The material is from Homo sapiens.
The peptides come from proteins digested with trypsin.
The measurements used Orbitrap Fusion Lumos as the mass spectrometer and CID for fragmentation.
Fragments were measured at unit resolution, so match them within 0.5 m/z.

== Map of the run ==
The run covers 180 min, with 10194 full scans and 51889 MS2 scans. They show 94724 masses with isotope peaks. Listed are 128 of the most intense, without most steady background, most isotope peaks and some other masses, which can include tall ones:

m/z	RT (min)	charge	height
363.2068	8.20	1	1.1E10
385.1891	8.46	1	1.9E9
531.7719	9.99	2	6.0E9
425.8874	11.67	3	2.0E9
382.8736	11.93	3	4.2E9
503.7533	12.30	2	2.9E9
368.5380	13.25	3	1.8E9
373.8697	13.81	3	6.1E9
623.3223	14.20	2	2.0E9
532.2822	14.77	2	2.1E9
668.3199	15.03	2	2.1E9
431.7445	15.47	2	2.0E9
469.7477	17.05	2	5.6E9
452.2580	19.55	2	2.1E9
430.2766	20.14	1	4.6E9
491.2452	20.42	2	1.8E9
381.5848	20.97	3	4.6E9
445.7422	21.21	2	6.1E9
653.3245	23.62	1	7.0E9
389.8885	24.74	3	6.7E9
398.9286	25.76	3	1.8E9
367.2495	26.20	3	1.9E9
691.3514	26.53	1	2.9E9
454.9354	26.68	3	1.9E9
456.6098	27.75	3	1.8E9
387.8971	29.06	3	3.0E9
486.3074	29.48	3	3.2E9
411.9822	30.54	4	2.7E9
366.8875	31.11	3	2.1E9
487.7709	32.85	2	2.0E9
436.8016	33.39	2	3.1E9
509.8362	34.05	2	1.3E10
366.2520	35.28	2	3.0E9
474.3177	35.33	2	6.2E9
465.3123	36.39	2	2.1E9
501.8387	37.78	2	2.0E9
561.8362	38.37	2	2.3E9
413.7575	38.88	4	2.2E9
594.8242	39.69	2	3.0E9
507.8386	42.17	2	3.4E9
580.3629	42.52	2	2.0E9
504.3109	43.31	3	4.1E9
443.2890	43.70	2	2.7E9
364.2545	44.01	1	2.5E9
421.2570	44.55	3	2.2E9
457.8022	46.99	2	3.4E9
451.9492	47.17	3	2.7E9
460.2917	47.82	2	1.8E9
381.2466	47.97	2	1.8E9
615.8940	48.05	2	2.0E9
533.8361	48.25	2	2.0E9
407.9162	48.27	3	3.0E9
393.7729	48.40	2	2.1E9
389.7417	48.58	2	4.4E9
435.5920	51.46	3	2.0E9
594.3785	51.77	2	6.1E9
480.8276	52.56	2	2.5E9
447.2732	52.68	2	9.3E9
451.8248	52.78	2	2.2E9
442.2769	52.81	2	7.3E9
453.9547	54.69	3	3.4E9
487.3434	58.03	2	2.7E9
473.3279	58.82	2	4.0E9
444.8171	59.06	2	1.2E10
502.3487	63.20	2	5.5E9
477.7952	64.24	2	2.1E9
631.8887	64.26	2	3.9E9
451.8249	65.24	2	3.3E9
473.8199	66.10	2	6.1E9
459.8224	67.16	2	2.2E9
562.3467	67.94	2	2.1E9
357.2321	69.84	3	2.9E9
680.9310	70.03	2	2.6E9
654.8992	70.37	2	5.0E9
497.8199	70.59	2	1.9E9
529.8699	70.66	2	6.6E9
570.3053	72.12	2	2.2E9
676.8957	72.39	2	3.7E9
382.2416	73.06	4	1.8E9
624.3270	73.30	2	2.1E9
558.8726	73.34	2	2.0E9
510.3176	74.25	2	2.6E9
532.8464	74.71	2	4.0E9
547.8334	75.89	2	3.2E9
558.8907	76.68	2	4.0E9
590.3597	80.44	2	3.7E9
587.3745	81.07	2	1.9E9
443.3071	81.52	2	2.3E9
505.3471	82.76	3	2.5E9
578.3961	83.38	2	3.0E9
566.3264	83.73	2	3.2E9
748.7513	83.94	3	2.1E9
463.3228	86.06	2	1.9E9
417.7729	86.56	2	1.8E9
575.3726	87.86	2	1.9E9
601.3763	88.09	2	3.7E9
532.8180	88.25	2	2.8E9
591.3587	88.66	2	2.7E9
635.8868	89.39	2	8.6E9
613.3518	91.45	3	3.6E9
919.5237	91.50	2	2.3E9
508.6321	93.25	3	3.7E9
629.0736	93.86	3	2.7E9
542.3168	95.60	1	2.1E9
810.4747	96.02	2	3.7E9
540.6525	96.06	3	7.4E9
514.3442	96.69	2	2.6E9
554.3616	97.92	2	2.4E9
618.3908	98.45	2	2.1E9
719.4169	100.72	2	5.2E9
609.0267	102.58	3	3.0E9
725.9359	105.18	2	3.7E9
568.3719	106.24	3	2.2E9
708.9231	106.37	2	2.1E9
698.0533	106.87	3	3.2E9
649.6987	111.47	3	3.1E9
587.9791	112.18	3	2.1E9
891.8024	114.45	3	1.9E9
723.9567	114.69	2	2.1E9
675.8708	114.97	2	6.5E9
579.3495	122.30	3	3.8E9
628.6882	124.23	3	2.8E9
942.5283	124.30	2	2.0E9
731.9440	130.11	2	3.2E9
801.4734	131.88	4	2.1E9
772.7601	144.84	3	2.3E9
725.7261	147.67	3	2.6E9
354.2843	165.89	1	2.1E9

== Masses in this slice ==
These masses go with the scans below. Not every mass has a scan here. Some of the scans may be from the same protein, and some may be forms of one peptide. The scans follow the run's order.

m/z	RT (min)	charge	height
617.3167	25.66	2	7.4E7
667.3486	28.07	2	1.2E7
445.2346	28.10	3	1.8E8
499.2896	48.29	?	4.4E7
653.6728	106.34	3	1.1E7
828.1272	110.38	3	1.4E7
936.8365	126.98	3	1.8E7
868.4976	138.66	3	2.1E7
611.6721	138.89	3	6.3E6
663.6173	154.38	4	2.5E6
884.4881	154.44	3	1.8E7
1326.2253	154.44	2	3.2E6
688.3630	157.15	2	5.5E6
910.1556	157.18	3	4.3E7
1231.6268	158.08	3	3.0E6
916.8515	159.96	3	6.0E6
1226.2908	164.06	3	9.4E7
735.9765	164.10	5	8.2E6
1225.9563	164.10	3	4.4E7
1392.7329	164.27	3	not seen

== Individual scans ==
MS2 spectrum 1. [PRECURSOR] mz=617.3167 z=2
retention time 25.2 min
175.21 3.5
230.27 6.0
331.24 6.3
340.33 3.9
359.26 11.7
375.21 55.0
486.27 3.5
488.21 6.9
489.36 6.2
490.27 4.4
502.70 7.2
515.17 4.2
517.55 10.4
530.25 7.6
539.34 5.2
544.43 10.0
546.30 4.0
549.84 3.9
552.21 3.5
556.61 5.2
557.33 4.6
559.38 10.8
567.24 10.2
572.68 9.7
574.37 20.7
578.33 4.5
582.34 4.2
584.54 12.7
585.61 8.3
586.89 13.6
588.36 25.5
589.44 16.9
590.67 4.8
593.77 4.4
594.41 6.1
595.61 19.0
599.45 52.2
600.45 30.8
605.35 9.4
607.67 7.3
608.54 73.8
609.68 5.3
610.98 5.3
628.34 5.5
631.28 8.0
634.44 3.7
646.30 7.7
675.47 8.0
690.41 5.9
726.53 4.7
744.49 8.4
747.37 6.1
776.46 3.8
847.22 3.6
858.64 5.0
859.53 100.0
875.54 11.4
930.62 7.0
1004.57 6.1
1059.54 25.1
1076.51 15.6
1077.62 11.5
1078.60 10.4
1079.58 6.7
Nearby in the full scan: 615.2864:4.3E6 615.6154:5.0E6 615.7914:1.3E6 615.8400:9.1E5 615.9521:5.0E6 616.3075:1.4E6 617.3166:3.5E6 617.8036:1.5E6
Identified fragments: y1 +R = 175.21, y3 +AE = 375.21, y6 +SLD = 690.41, y7 +G = 747.37, y8 +Q = 875.54, b1 +[TMT6plex]-E = 359.26, b3 +QG = 544.43, b4 +S = 631.28, b5 +L = 744.49, b6 +D = 859.53, b7 +A = 930.62, b8 +E = 1059.54, b5-H2O = 726.53, a1 = 331.24, parent-H2O^2 = 608.54
Top candidate: [TMT6plex]-EQGSLDAER
Assignment confidence: 0.99
Protein: LIM domain-containing protein ajuba (AJUBA, Q96IF1)

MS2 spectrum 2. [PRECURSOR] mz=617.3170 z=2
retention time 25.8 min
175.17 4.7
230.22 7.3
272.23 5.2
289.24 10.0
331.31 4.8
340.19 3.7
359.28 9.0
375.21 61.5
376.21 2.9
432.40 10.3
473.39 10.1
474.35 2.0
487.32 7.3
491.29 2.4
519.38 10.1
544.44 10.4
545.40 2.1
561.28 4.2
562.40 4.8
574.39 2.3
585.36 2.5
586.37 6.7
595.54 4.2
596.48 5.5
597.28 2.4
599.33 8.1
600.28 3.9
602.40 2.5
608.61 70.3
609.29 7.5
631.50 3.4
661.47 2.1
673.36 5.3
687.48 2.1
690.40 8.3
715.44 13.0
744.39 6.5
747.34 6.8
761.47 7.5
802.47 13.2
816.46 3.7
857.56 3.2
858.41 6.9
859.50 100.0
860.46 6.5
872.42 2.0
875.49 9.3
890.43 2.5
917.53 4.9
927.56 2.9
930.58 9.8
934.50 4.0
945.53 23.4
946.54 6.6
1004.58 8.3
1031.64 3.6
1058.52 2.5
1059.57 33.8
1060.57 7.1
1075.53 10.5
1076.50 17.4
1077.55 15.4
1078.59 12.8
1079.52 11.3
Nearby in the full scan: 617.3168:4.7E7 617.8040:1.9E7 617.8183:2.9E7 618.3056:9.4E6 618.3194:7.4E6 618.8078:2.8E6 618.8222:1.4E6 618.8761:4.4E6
Same precursor as scan 1. Recurring here: that scan's b6, b7, b8, y1, y3, y6, y7 and y8.
Identified fragments: y1 +R = 175.17, y3 +AE = 375.21, y6 +SLD = 690.40, y7 +G = 747.34, y8 +Q = 875.49, b1 +[TMT6plex]-E = 359.28, b2 +Q = 487.32, b3 +G = 544.44, b4 +S = 631.50, b5 +L = 744.39, b6 +D = 859.50, b7 +A = 930.58, b8 +E = 1059.57, y5-H2O = 585.36, y5-NH3 = 586.37, y6-NH3 = 673.36, y8-H2O = 857.56, y8-NH3 = 858.41, a1 = 331.31, parent-H2O^2 = 608.61, y3 isotope = 376.21, b3 isotope = 545.40, b6 isotope = 860.46, b8 isotope = 1060.57
Top candidate: [TMT6plex]-EQGSLDAER
Assignment confidence: 0.99
Protein: LIM domain-containing protein ajuba (AJUBA, Q96IF1)

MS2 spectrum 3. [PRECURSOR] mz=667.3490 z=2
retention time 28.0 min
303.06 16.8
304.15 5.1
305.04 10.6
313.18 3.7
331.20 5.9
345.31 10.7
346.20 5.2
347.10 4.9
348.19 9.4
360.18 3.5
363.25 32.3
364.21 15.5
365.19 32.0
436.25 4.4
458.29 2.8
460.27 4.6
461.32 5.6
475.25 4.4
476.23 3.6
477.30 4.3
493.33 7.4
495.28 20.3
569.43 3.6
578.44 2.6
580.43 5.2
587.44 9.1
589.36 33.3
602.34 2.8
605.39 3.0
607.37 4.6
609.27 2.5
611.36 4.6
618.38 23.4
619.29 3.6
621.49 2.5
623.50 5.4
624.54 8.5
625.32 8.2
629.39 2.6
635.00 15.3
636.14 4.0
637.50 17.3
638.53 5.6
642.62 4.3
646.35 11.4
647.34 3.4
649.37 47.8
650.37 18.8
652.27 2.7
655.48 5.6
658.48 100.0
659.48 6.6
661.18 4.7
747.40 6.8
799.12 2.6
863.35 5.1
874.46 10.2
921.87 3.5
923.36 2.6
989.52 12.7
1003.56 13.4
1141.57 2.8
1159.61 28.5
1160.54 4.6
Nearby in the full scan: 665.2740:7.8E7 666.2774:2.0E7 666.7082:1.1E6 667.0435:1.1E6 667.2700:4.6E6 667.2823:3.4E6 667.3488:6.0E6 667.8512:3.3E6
Identified fragments: y2 +RR = 331.20, y3 +E = 460.27, y4 +E = 589.36, y6 +SA = 747.40, y8 +LE = 989.52, y8^2 = 495.28, b1 +[TMT6plex]-D = 345.31, b2 +L = 458.29, b3 +E = 587.44, b6 +SAE = 874.46, b7 +E = 1003.56, b8 +R = 1159.61, y2-H2O = 313.18, y6-H2O^2 = 365.19, b3-H2O = 569.43, b8-H2O = 1141.57, a4 = 646.35, parent-H2O^2 = 658.48, b8 isotope = 1160.54
Top candidate: [TMT6plex]-DLESAEERR
Assignment confidence: 0.98
Protein: 26S proteasome non-ATPase regulatory subunit 3 (PSMD3, O43242)

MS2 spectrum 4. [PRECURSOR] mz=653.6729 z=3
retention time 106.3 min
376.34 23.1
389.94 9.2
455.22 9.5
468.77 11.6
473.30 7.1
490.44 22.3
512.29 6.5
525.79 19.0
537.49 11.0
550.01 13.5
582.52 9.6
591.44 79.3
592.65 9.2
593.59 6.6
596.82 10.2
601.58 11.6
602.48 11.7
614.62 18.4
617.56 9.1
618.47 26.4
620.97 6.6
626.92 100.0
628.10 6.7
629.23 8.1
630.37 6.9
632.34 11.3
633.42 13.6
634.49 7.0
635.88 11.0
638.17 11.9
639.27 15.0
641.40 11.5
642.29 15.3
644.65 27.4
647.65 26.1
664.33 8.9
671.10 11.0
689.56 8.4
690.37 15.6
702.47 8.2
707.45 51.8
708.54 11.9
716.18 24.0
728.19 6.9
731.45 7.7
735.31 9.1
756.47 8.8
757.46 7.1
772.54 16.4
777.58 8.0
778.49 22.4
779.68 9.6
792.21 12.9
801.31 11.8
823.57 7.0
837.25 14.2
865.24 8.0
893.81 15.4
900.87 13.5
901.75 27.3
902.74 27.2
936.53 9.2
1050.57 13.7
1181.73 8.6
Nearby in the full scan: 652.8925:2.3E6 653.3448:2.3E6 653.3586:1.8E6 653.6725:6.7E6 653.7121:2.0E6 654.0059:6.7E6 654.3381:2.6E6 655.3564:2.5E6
Identified fragments: y1 +K[TMT6plex] = 376.34, y2 +N = 490.44, y4 +GC[Carbamidomethyl] = 707.45, y5 +A = 778.49, y5^2 = 389.94, y6^2 +M = 455.22, y7^2 +N = 512.29, b5 = 823.57, b6 +L = 936.53, b6^2 = 468.77, b7 +N = 1050.57, b7^2 = 525.79, b8 +M = 1181.73, b8^2 = 591.44, b9^2 +A = 626.92, y2-NH3 = 473.30, y4-NH3 = 690.37, y11-H2O^2 = 731.45, b8-H2O^2 = 582.52, y9^2 or y3-NH3 = 633.42, y4 isotope = 708.54, y5 isotope = 779.68
Top candidate: [TMT6plex]-YSLTELNMAGC[Carbamidomethyl]NK[TMT6plex]
Assignment confidence: 0.99
Protein: Lysine-specific demethylase 2A (KDM2A, Q9Y2K7)

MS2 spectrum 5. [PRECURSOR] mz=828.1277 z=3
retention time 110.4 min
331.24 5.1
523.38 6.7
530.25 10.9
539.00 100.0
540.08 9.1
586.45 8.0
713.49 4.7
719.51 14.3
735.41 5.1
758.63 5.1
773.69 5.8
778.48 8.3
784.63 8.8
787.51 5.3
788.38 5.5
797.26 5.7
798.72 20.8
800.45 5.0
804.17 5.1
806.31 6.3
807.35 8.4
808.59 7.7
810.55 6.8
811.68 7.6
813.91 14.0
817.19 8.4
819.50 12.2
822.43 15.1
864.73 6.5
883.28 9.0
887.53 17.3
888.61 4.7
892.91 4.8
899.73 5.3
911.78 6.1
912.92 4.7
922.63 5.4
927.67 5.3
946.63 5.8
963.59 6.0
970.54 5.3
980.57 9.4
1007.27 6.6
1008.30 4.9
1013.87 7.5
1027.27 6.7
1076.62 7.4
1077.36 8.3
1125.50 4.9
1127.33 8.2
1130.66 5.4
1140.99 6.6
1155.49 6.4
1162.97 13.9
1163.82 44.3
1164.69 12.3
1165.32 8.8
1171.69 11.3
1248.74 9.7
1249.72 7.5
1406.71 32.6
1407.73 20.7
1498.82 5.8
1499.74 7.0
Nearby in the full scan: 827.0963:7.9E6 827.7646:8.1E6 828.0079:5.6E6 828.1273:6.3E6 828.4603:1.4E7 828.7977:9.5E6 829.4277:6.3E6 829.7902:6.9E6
Identified fragments: y4 = 523.38, y6 +PV = 719.51, y7^2 +K[TMT6plex] = 539.00, y9 +GD = 1248.74, y12^2 +FTV = 798.72, y17^2 = 1027.27, b1 +[TMT6plex]-T = 331.24, b6 = 758.63, b7 +E = 887.53, b12 = 1406.71, b15^2 +K[TMT6plex]PV = 980.57, parent-H2O^3 = 822.43, b7 isotope = 888.61, y9 isotope = 1249.72, b12 isotope = 1407.73
Top candidate: [TMT6plex]-TVGATVEFTVGDK[TMT6plex]PVSNFR
Assignment confidence: 0.99
Protein: Protein unc-119 homolog B (UNC119B, A6NIH7)

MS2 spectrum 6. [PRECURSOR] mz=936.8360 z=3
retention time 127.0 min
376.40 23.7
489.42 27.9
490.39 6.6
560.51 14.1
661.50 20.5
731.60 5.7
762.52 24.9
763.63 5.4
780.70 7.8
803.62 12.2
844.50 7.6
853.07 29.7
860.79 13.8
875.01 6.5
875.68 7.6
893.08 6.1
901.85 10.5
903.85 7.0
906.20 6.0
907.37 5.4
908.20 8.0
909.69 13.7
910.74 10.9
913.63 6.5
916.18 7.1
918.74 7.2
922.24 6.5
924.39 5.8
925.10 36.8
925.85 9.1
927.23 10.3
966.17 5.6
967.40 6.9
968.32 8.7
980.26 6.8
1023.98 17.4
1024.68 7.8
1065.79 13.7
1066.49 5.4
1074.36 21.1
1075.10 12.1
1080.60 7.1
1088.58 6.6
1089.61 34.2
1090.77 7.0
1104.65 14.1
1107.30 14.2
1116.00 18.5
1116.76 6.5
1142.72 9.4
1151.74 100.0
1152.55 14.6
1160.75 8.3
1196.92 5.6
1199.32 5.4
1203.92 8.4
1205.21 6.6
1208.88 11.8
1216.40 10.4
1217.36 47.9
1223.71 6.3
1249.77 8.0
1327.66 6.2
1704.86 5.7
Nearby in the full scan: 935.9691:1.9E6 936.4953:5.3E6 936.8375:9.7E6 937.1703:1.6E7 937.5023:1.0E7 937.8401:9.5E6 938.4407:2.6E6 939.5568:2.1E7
Identified fragments: y1 +K[TMT6plex] = 376.40, y2 +L = 489.42, y3 +A = 560.51, y4 +T = 661.50, y5 +T = 762.52, y6 +L = 875.68, y8 +ND = 1104.65, y9 +V = 1203.92, y12^2 +NNQ = 780.70, y13^2 +C[Carbamidomethyl] = 860.79, b2 +[TMT6plex]-FL = 490.39, b7 = 1089.61, b8 +C[Carbamidomethyl] = 1249.77, b11^2 +NNQ = 803.62, b12 +V = 1704.86, b12^2 = 853.07, b15^2 +NDL = 1023.98, b18^2 +TTA = 1160.75, b19^2 +L = 1217.36, y14-H2O^2 = 908.20, b16-H2O^2 = 1065.79, b17-H2O^2 = 1116.00, b18-H2O^2 = 1151.74, y5 isotope = 763.63, b7 isotope = 1090.77
Top candidate: [TMT6plex]-FLEQQTLC[Carbamidomethyl]NNQVNDLTTALK[TMT6plex]
Assignment confidence: 0.99
Protein: Small kinetochore-associated protein (KNSTRN, Q9Y448)

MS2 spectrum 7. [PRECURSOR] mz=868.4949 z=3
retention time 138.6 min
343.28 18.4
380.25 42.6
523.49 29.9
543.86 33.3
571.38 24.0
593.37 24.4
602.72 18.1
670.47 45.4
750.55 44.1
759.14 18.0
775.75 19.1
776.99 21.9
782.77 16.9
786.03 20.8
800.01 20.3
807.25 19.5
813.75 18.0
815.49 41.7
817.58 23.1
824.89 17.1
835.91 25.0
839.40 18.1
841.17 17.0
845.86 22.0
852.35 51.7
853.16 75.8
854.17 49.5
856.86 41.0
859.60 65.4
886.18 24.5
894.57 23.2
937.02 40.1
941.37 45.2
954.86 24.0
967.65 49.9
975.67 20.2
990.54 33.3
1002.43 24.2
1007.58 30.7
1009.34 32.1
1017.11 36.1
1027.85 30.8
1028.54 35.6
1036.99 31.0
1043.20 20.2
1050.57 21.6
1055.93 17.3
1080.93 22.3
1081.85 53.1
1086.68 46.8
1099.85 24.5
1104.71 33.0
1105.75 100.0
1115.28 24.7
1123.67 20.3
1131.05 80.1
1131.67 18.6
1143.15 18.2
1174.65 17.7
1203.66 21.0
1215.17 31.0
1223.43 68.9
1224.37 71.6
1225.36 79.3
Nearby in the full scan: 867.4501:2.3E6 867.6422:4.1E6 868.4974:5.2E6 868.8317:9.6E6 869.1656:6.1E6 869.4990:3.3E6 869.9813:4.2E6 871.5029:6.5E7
Identified fragments: y7^2 = 523.49, y8 +E = 1174.65, y11^2 +VLL = 750.55, y12^3 +E = 543.86, y15^2 +FGT = 967.65, y16^2 +V = 1017.11, y17^2 +E = 1081.85, y18^2 +V = 1131.05, b1 +[TMT6plex]-I = 343.28, b3 +VE = 571.38, b4 +V = 670.47, b5 +F = 817.58, b7 +GT = 975.67, b8 +E = 1104.71, b9 +V = 1203.66, b9^2 = 602.72, b17^2 = 1036.99, b9-H2O^2 = 593.37
Top candidate: [TMT6plex]-IVEVFGTEVLLENGDINRK[TMT6plex]
Assignment confidence: 0.99
Protein: Dephospho-CoA kinase domain-containing protein (DCAKD, Q8WVC6)

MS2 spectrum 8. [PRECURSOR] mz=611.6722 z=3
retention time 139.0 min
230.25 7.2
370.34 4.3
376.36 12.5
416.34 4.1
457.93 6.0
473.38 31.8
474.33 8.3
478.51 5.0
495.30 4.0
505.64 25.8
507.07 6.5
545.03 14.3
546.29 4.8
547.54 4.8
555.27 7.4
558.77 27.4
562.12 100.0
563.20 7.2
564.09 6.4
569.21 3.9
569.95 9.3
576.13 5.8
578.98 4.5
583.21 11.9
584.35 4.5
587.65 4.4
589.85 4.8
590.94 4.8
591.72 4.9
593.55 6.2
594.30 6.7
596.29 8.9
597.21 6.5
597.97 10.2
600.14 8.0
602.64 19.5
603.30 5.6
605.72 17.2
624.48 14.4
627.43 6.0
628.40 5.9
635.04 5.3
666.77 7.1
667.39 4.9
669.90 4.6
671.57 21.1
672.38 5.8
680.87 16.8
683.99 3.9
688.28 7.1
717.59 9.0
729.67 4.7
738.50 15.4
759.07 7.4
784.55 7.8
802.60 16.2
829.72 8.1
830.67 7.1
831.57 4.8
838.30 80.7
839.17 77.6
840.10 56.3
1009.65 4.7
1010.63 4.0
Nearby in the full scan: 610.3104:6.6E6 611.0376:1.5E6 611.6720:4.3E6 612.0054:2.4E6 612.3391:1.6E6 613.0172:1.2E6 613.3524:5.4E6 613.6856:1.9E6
Identified fragments: y1 +K[TMT6plex] = 376.36, y2 +P = 473.38, y4 +MI = 717.59, y7^2 +AAE[Cation:Na] = 505.64, y11^2 = 759.07, b2 +[TMT6plex]-SV = 416.34, b3 +M = 547.54, b8^2 = 558.77, b9^2 +M = 624.48, b10^2 +I = 680.87, parent-H2O^3 = 605.72, y2 isotope = 474.33
Top candidate: [TMT6plex]-SVMLYAAEMIPK[TMT6plex] and a sodium ion in place of a proton (+21.982 Da), position not fixed by the fragments
Assignment confidence: 0.40
Protein: Signal recognition particle 19 kDa protein (SRP19, P09132), if the peptide is right

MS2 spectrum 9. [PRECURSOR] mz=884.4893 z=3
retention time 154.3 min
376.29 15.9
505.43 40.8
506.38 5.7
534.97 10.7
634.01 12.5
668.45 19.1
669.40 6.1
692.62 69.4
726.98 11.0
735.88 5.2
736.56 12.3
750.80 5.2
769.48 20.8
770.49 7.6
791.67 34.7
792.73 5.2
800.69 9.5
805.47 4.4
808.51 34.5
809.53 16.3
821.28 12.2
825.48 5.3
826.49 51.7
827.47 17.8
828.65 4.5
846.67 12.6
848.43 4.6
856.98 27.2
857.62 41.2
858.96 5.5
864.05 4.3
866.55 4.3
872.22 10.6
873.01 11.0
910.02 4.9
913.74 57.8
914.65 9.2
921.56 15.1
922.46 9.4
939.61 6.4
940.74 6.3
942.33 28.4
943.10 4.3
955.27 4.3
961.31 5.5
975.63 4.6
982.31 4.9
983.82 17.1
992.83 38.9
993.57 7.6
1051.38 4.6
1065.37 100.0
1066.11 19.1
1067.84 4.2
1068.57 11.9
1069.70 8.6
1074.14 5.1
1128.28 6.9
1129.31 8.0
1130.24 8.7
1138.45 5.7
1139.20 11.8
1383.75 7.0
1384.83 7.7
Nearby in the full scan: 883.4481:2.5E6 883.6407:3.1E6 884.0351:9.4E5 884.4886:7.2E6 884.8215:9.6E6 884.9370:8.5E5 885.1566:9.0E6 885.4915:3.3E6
Identified fragments: y1 +K[TMT6plex] = 376.29, y2 +E = 505.43, y3 +Y = 668.45, y4 +T = 769.48, y5 +G = 826.49, y6 +L = 939.61, b8 = 1068.57, b8^2 = 534.97, b11 +SEV = 1383.75, b11^2 = 692.62, b12^2 +S = 735.88, b13^2 +E = 800.69, b14^2 +L = 856.98, b15^2 +L = 913.74, b16^2 +G = 942.33, b17^2 +T = 992.83, b18^2 +Y = 1074.14, y5-H2O = 808.51, y6-H2O = 921.56, b10-H2O^2 = 634.01, b12-H2O^2 = 726.98, b13-H2O^2 = 791.67, b17-H2O^2 = 983.82, b18-H2O^2 = 1065.37, y2 isotope = 506.38, y3 isotope = 669.40, y4 isotope = 770.49, y6-H2O isotope = 922.46, b8 isotope = 1069.70
Top candidate: [TMT6plex]-VAALENQISEVSELLGTYEK[TMT6plex]
Assignment confidence: 0.99
Protein: GRIP and coiled-coil domain-containing protein 1 (GCC1, Q96CN9)

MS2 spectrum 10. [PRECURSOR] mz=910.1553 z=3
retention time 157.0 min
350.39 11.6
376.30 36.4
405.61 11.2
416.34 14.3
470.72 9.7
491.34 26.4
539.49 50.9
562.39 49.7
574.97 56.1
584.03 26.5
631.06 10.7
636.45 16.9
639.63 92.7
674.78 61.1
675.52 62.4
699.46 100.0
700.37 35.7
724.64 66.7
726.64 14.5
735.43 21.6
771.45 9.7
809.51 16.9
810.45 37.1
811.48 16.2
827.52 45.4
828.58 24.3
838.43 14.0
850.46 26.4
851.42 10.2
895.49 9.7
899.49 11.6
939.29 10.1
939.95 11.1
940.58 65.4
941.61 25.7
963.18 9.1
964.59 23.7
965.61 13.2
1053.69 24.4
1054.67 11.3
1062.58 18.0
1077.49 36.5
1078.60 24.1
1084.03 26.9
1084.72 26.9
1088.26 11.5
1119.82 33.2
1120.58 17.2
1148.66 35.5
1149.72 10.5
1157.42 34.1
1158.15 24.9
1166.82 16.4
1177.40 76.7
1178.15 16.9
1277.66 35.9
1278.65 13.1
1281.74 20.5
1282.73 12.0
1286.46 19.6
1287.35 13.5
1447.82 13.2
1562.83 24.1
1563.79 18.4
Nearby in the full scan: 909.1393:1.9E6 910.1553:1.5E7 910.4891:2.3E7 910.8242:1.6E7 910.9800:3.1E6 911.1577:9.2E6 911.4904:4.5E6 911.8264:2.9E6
Identified fragments: y1 +K[TMT6plex] = 376.30, y2 +D = 491.34, y3 +A = 562.39, y4 +H = 699.46, y4^2 = 350.39, y5 +Q = 827.52, y6 +L = 940.58, y7 +L = 1053.69, y8 +L = 1166.82, y8^2 = 584.03, y9 +D = 1281.74, y11^2 +AV = 726.64, y15^2 = 939.95, y19^2 = 1157.42, b2 +[TMT6plex]-AD = 416.34, b4 +GY = 636.45, b5 +V = 735.43, b6 +D = 850.46, b7 +N = 964.59, b8 +L = 1077.49, b8^2 = 539.49, b9 +A = 1148.66, b9^2 = 574.97, b10 +E = 1277.66, b10^2 = 639.63, b11^2 +A = 674.78, b12 +V = 1447.82, b12^2 = 724.64, b13 +D = 1562.83, b14^2 +L = 838.43, b18^2 = 1084.03, b19^2 +A = 1119.82, b20^2 +D = 1177.40, y5-H2O = 809.51, y20^3 or y5-NH3 = 810.45, y4 isotope = 700.37, y5 isotope = 828.58, b6 isotope = 851.42, y6 isotope = 941.61, b7 isotope = 965.61, y7 isotope = 1054.67, b8 isotope = 1078.60, b10 isotope = 1278.65, y9 isotope = 1282.73, b13 isotope = 1563.79
Top candidate: [TMT6plex]-ADGYVDNLAEAVDLLLQHADK[TMT6plex]
Assignment confidence: 0.99
Protein: Phospholysine phosphohistidine inorganic pyrophosphate phosphatase (LHPP, Q9H008)

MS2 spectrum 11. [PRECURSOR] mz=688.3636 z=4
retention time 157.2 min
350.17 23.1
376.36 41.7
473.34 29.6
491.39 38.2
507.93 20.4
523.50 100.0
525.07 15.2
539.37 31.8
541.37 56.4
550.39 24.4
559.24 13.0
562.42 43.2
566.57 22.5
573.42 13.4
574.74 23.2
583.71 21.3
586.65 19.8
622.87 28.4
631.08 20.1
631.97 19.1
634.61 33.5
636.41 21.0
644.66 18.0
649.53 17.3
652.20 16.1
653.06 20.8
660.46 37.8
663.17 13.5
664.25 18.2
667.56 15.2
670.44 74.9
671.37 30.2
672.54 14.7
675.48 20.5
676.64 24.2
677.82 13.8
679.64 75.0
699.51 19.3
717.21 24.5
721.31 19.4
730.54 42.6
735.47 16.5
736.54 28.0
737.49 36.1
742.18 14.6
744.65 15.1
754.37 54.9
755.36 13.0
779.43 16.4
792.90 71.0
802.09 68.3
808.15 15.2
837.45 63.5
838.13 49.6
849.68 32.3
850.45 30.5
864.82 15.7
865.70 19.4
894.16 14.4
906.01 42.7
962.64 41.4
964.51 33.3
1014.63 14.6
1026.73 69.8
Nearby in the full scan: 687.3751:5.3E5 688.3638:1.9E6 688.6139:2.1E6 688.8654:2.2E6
Identified fragments: -
Top candidate: unknown

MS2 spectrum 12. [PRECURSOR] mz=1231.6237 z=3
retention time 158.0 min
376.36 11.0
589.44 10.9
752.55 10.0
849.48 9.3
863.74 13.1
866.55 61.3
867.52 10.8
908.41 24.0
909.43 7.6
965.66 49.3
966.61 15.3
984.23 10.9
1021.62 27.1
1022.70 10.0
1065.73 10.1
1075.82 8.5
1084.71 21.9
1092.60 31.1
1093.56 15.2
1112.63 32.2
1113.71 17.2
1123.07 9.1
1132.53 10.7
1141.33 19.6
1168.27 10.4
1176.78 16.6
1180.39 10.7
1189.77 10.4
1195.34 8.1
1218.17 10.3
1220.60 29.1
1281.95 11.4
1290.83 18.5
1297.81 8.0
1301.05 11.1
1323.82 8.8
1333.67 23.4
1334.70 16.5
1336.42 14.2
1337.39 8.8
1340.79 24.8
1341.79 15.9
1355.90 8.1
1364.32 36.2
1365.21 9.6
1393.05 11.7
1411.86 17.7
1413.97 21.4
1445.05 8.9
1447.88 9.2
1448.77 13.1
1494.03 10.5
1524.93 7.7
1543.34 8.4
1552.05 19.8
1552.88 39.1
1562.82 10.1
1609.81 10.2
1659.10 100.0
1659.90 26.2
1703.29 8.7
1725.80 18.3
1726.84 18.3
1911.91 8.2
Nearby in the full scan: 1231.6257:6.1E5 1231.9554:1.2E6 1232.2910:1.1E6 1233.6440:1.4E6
Identified fragments: y1 +K[TMT6plex] = 376.36, y3 +NV = 589.44, y4 +Y = 752.55, y5 +N = 866.55, y6 +V = 965.66, y7 +F = 1112.63, y9 +DL = 1340.79, y10 +A = 1411.86, y11 +L = 1524.93, y15^2 = 984.23, y16^2 +Y = 1065.73, y17^2 +N = 1123.07, y18^2 +D = 1180.39, y20^2 +QL = 1301.05, y21^2 +A = 1336.42, y22^2 +L = 1393.05, b6 = 908.41, b7 +L = 1021.62, b8 +A = 1092.60, b9 +Q = 1220.60, b10 +L = 1333.67, b11 +D = 1448.77, b12 +N = 1562.82, b13 +Y = 1725.80, b17^2 = 1084.71, b18^2 +L = 1141.33, b19^2 +A = 1176.78, b21^2 +DL = 1290.83, b22^2 +F = 1364.32, b23^2 +V = 1413.97, b27^2 = 1659.10, y5-NH3 = 849.48, y9-NH3 = 1323.82, b25-H2O^2 = 1543.34, y5 isotope = 867.52, b6 isotope = 909.43, y6 isotope = 966.61, b7 isotope = 1022.70, b8 isotope = 1093.56, y7 isotope = 1113.71, b10 isotope = 1334.70, y9 isotope = 1341.79, b13 isotope = 1726.84
Top candidate: [TMT6plex]-SEM[Oxidation]ESVLAQLDNYGQQELADLFVNYNVK[TMT6plex] selected as M+1
Assignment confidence: 0.70
Competing matches: [TMT6plex]-SEM[Oxidation]ESVLAQLDN[Deamidated]YGQQELADLFVNYNVK[TMT6plex] (0.15); [TMT6plex]-SEM[Oxidation]ESVLAQLDNYGQ[Deamidated]QELADLFVNYNVK[TMT6plex] (0.10)
The 1 Da shift has two readings: isotope or deamidation.
Protein: Glycine--tRNA ligase (GARS1, P41250)

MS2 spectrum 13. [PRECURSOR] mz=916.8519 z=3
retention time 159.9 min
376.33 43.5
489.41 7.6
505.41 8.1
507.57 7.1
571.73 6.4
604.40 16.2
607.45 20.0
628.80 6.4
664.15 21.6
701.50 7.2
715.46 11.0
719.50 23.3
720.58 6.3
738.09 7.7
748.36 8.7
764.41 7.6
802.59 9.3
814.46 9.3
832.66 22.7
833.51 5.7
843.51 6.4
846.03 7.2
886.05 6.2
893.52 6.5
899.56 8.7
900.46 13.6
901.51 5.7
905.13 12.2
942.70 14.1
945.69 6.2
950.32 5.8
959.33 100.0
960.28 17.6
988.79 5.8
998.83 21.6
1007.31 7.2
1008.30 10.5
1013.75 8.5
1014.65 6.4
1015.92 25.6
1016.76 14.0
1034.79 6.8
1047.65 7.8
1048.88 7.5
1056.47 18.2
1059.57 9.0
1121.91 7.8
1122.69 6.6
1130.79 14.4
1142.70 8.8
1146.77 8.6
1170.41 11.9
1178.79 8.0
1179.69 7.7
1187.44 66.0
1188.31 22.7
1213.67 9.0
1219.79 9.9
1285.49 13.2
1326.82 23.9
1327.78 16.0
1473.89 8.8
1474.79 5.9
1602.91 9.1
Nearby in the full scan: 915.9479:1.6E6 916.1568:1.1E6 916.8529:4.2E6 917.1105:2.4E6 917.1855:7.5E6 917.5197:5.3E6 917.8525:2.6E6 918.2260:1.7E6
Identified fragments: y1 +K[TMT6plex] = 376.33, y2 +L = 489.41, y3 +D = 604.40, y4 +D = 719.50, y5 +L = 832.66, y6 +L = 945.69, y7 +N = 1059.57, y8 +S = 1146.77, b6 = 843.51, b7 +G = 900.46, b8 +L = 1013.75, b9 +E = 1142.70, b10 +A = 1213.67, b10^2 = 607.45, b11 +L = 1326.82, b11^2 = 664.15, b12 +F = 1473.89, b13 +E = 1602.91, b16^2 +SNL = 959.33, b17^2 +L = 1015.92, b19^2 +DD = 1130.79, b20^2 +L = 1187.44, y4-H2O = 701.50, y5-H2O = 814.46, b15-H2O^2 = 893.52, y4 isotope = 720.58, y5 isotope = 833.51, b7 isotope = 901.51, b8 isotope = 1014.65, b11 isotope = 1327.78, b12 isotope = 1474.79
Top candidate: [TMT6plex]-ISLTQAGLEALFESNLLDDLK[TMT6plex]
Assignment confidence: 0.99
Protein: 26S proteasome non-ATPase regulatory subunit 5 (PSMD5, Q16401)

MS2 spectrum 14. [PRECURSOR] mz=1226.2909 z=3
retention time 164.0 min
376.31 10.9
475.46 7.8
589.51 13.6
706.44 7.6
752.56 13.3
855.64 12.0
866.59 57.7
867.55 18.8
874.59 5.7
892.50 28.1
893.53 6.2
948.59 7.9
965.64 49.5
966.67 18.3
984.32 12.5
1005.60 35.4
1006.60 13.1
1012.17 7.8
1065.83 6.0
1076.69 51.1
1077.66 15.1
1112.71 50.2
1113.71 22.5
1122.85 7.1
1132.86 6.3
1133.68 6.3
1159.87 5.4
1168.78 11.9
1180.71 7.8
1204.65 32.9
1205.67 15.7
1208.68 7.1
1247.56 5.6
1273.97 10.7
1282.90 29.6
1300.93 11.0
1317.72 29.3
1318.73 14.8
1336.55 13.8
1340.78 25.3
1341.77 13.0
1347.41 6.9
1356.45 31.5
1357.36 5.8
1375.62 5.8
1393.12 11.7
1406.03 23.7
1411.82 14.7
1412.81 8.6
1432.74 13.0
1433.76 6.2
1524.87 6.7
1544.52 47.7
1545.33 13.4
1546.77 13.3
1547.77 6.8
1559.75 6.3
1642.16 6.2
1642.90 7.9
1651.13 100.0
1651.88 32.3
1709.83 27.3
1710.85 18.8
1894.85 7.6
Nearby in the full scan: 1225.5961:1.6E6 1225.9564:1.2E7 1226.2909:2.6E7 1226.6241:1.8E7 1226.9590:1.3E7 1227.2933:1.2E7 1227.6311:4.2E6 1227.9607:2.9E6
Identified fragments: y1 +K[TMT6plex] = 376.31, y2 +V = 475.46, y3 +N = 589.51, y4 +Y = 752.56, y5 +N = 866.59, y6 +V = 965.64, y7 +F = 1112.71, y9 +DL = 1340.78, y10 +A = 1411.82, y11 +L = 1524.87, y15^2 = 984.32, y16^2 +Y = 1065.83, y17^2 +N = 1122.85, y20^2 +QLD = 1300.93, y21^2 +A = 1336.55, y22^2 +L = 1393.12, b4 = 706.44, b6 +SV = 892.50, b7 +L = 1005.60, b9 +AQ = 1204.65, b10 +L = 1317.72, b11 +D = 1432.74, b12 +N = 1546.77, b13 +Y = 1709.83, b13^2 = 855.64, b15 +GQ = 1894.85, b16^2 +Q = 1012.17, b19^2 +ELA = 1168.78, b21^2 +DL = 1282.90, b22^2 +F = 1356.45, b23^2 +V = 1406.03, b25^2 +NY = 1544.52, b27^2 +NV = 1651.13, y8-NH3 = 1208.68, b6-H2O = 874.59, b19-H2O^2 = 1159.87, b21-H2O^2 = 1273.97, b22-H2O^2 = 1347.41, b17^2 or b8 = 1076.69, y5 isotope = 867.55, b6 isotope = 893.53, y6 isotope = 966.67, b7 isotope = 1006.60, y7 isotope = 1113.71, b9 isotope = 1205.67, b10 isotope = 1318.73, y9 isotope = 1341.77, y10 isotope = 1412.81, b11 isotope = 1433.76, b12 isotope = 1547.77, b13 isotope = 1710.85
Top candidate: [TMT6plex]-SEMESVLAQLDNYGQQELADLFVNYNVK[TMT6plex] selected as M+1
Assignment confidence: 0.70
Competing matches: [TMT6plex]-SEMESVLAQLDNYGQQ[Deamidated]ELADLFVNYNVK[TMT6plex] (0.15); [TMT6plex]-SEMESVLAQLDN[Deamidated]YGQQELADLFVNYNVK[TMT6plex] (0.05)
The 1 Da shift has two readings: isotope or deamidation.
Protein: Glycine--tRNA ligase (GARS1, P41250)

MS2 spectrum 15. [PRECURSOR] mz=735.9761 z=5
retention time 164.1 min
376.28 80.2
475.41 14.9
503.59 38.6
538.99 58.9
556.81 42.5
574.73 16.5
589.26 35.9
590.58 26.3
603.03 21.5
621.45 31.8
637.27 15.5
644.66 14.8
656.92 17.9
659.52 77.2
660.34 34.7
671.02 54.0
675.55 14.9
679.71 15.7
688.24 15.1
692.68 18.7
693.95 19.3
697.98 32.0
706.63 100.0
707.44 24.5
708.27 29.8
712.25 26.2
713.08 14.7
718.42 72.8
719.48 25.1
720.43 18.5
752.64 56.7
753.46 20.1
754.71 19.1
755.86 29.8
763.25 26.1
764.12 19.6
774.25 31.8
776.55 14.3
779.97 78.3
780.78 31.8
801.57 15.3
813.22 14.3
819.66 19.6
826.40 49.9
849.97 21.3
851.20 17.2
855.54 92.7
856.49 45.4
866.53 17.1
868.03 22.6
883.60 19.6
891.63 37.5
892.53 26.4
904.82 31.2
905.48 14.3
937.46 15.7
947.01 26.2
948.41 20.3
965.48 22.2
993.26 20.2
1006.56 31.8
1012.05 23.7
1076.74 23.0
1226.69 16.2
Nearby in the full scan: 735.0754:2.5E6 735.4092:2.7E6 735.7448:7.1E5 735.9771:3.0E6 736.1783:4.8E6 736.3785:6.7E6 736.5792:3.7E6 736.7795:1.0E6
Identified fragments: y1 +K[TMT6plex] = 376.28, y2 +V = 475.41, y3 +N = 589.26, y4 +Y = 752.64, y5 +N = 866.53, y6 +V = 965.48, y9^2 +DLF = 671.02, y11^2 +LA = 763.25, y13^2 +QE = 891.63, b16^2 = 1012.05, y10^2 or b4 = 706.63, b17^2 or b8 = 1076.74, y4 isotope = 753.46
Top candidate: [TMT6plex]-SEMESVLAQLDNYGQQELADLFVNYNVK[TMT6plex]
Assignment confidence: 0.90
Protein: Glycine--tRNA ligase (GARS1, P41250)

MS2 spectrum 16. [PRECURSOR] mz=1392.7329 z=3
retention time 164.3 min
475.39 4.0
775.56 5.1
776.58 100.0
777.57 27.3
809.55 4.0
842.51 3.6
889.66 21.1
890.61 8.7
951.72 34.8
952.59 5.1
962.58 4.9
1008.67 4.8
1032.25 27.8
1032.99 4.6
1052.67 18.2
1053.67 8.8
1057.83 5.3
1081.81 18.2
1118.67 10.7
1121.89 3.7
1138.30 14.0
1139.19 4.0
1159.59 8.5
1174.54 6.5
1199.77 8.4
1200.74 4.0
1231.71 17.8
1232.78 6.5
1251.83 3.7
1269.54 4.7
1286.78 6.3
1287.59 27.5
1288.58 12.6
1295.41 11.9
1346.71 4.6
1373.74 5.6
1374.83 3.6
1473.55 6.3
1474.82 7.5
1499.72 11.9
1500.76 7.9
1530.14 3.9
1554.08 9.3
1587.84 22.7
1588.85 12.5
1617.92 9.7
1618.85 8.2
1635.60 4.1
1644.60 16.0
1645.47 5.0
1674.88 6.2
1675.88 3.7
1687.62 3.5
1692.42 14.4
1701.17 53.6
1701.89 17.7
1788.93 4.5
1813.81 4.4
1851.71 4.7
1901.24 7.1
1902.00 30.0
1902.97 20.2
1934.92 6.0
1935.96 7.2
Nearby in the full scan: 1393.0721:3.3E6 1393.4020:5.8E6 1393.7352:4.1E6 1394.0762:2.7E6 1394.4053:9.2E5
Identified fragments: y2 +VK[TMT6plex] = 475.39, y5 +PGF = 776.58, y6 +L = 889.66, y7 +Y = 1052.67, y8 +F = 1199.77, y9 +S = 1286.78, y10 +S = 1373.74, y12 +PF = 1617.92, y12^2 = 809.55, y15 +DSD = 1934.92, y17^2 +GA = 1032.25, y18^2 +V = 1081.81, y19^2 +I = 1138.30, y21^2 +NI = 1251.83, y22^2 +S = 1295.41, y25^2 +DQI = 1473.55, b6 = 962.58, b8 +GV = 1118.67, b9 +I = 1231.71, b10 +D = 1346.71, b11 +Q = 1474.82, b12 +I = 1587.84, b13 +S = 1674.88, b14 +N = 1788.93, b15 +I = 1902.00, b15^2 = 951.72, b17^2 +IV = 1057.83, b19^2 +GA = 1121.89, b28^2 = 1644.60, b29^2 +L = 1701.17, b32^2 +PGF = 1851.71, b27-H2O^2 = 1554.08, y5 isotope = 777.57, y6 isotope = 890.61, y7 isotope = 1053.67, y8 isotope = 1200.74, b9 isotope = 1232.78, y10 isotope = 1374.83, b12 isotope = 1588.85, y12 isotope = 1618.85, b13 isotope = 1675.88, b15 isotope = 1902.97, y15 isotope = 1935.96
Top candidate: [TMT6plex]-QYLAQEGVIDQISNIIVGADSDPFSSFYLPGFVK[TMT6plex]
Assignment confidence: 0.98
Protein: 26S proteasome non-ATPase regulatory subunit 5 (PSMD5, Q16401)

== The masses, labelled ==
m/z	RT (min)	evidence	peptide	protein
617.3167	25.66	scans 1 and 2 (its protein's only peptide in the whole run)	[TMT6plex]-EQGSLDAER	AJUBA (rests on one peptide)
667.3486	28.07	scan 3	[TMT6plex]-DLESAEERR	PSMD3
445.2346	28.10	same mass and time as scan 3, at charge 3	[TMT6plex]-DLESAEERR	PSMD3
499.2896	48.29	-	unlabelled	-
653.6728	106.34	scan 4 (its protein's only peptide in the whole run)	[TMT6plex]-YSLTELNMAGC[Carbamidomethyl]NK[TMT6plex]	KDM2A (rests on one peptide)
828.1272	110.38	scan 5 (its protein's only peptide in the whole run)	[TMT6plex]-TVGATVEFTVGDK[TMT6plex]PVSNFR	UNC119B (rests on one peptide)
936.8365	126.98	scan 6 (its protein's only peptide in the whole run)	[TMT6plex]-FLEQQTLC[Carbamidomethyl]NNQVNDLTTALK[TMT6plex]	KNSTRN (rests on one peptide)
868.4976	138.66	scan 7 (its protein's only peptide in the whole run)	[TMT6plex]-IVEVFGTEVLLENGDINRK[TMT6plex]	DCAKD (rests on one peptide)
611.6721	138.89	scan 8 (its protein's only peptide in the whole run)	[TMT6plex]-SVMLYAAEMIPK[TMT6plex] and a sodium ion in place of a proton (+21.982 Da), position not fixed by the fragments (only a guess)	SRP19, if the peptide is right (rests on one peptide)
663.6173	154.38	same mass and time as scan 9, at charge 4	[TMT6plex]-VAALENQISEVSELLGTYEK[TMT6plex]	GCC1
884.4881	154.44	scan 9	[TMT6plex]-VAALENQISEVSELLGTYEK[TMT6plex]	GCC1
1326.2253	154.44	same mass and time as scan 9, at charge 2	[TMT6plex]-VAALENQISEVSELLGTYEK[TMT6plex]	GCC1
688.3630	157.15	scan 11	unlabelled	-
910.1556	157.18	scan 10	[TMT6plex]-ADGYVDNLAEAVDLLLQHADK[TMT6plex]	LHPP
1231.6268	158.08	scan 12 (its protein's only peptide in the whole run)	[TMT6plex]-SEM[Oxidation]ESVLAQLDNYGQQELADLFVNYNVK[TMT6plex] selected as M+1 (uncertain)	GARS1 (rests on one peptide)
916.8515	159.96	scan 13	[TMT6plex]-ISLTQAGLEALFESNLLDDLK[TMT6plex]	PSMD5
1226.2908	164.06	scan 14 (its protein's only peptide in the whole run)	[TMT6plex]-SEMESVLAQLDNYGQQELADLFVNYNVK[TMT6plex] selected as M+1 (uncertain)	GARS1 (rests on one peptide)
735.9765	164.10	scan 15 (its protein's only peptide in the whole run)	[TMT6plex]-SEMESVLAQLDNYGQQELADLFVNYNVK[TMT6plex]	GARS1 (rests on one peptide)
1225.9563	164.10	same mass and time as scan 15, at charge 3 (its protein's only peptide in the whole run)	[TMT6plex]-SEMESVLAQLDNYGQQELADLFVNYNVK[TMT6plex]	GARS1 (rests on one peptide)
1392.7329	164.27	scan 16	[TMT6plex]-QYLAQEGVIDQISNIIVGADSDPFSSFYLPGFVK[TMT6plex]	PSMD5

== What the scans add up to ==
- Scans 13 and 16: 2 peptides of 26S proteasome non-ATPase regulatory subunit 5 (PSMD5, Q16401). These scans cover residues 152-172 and 242-275 of its 504 residues.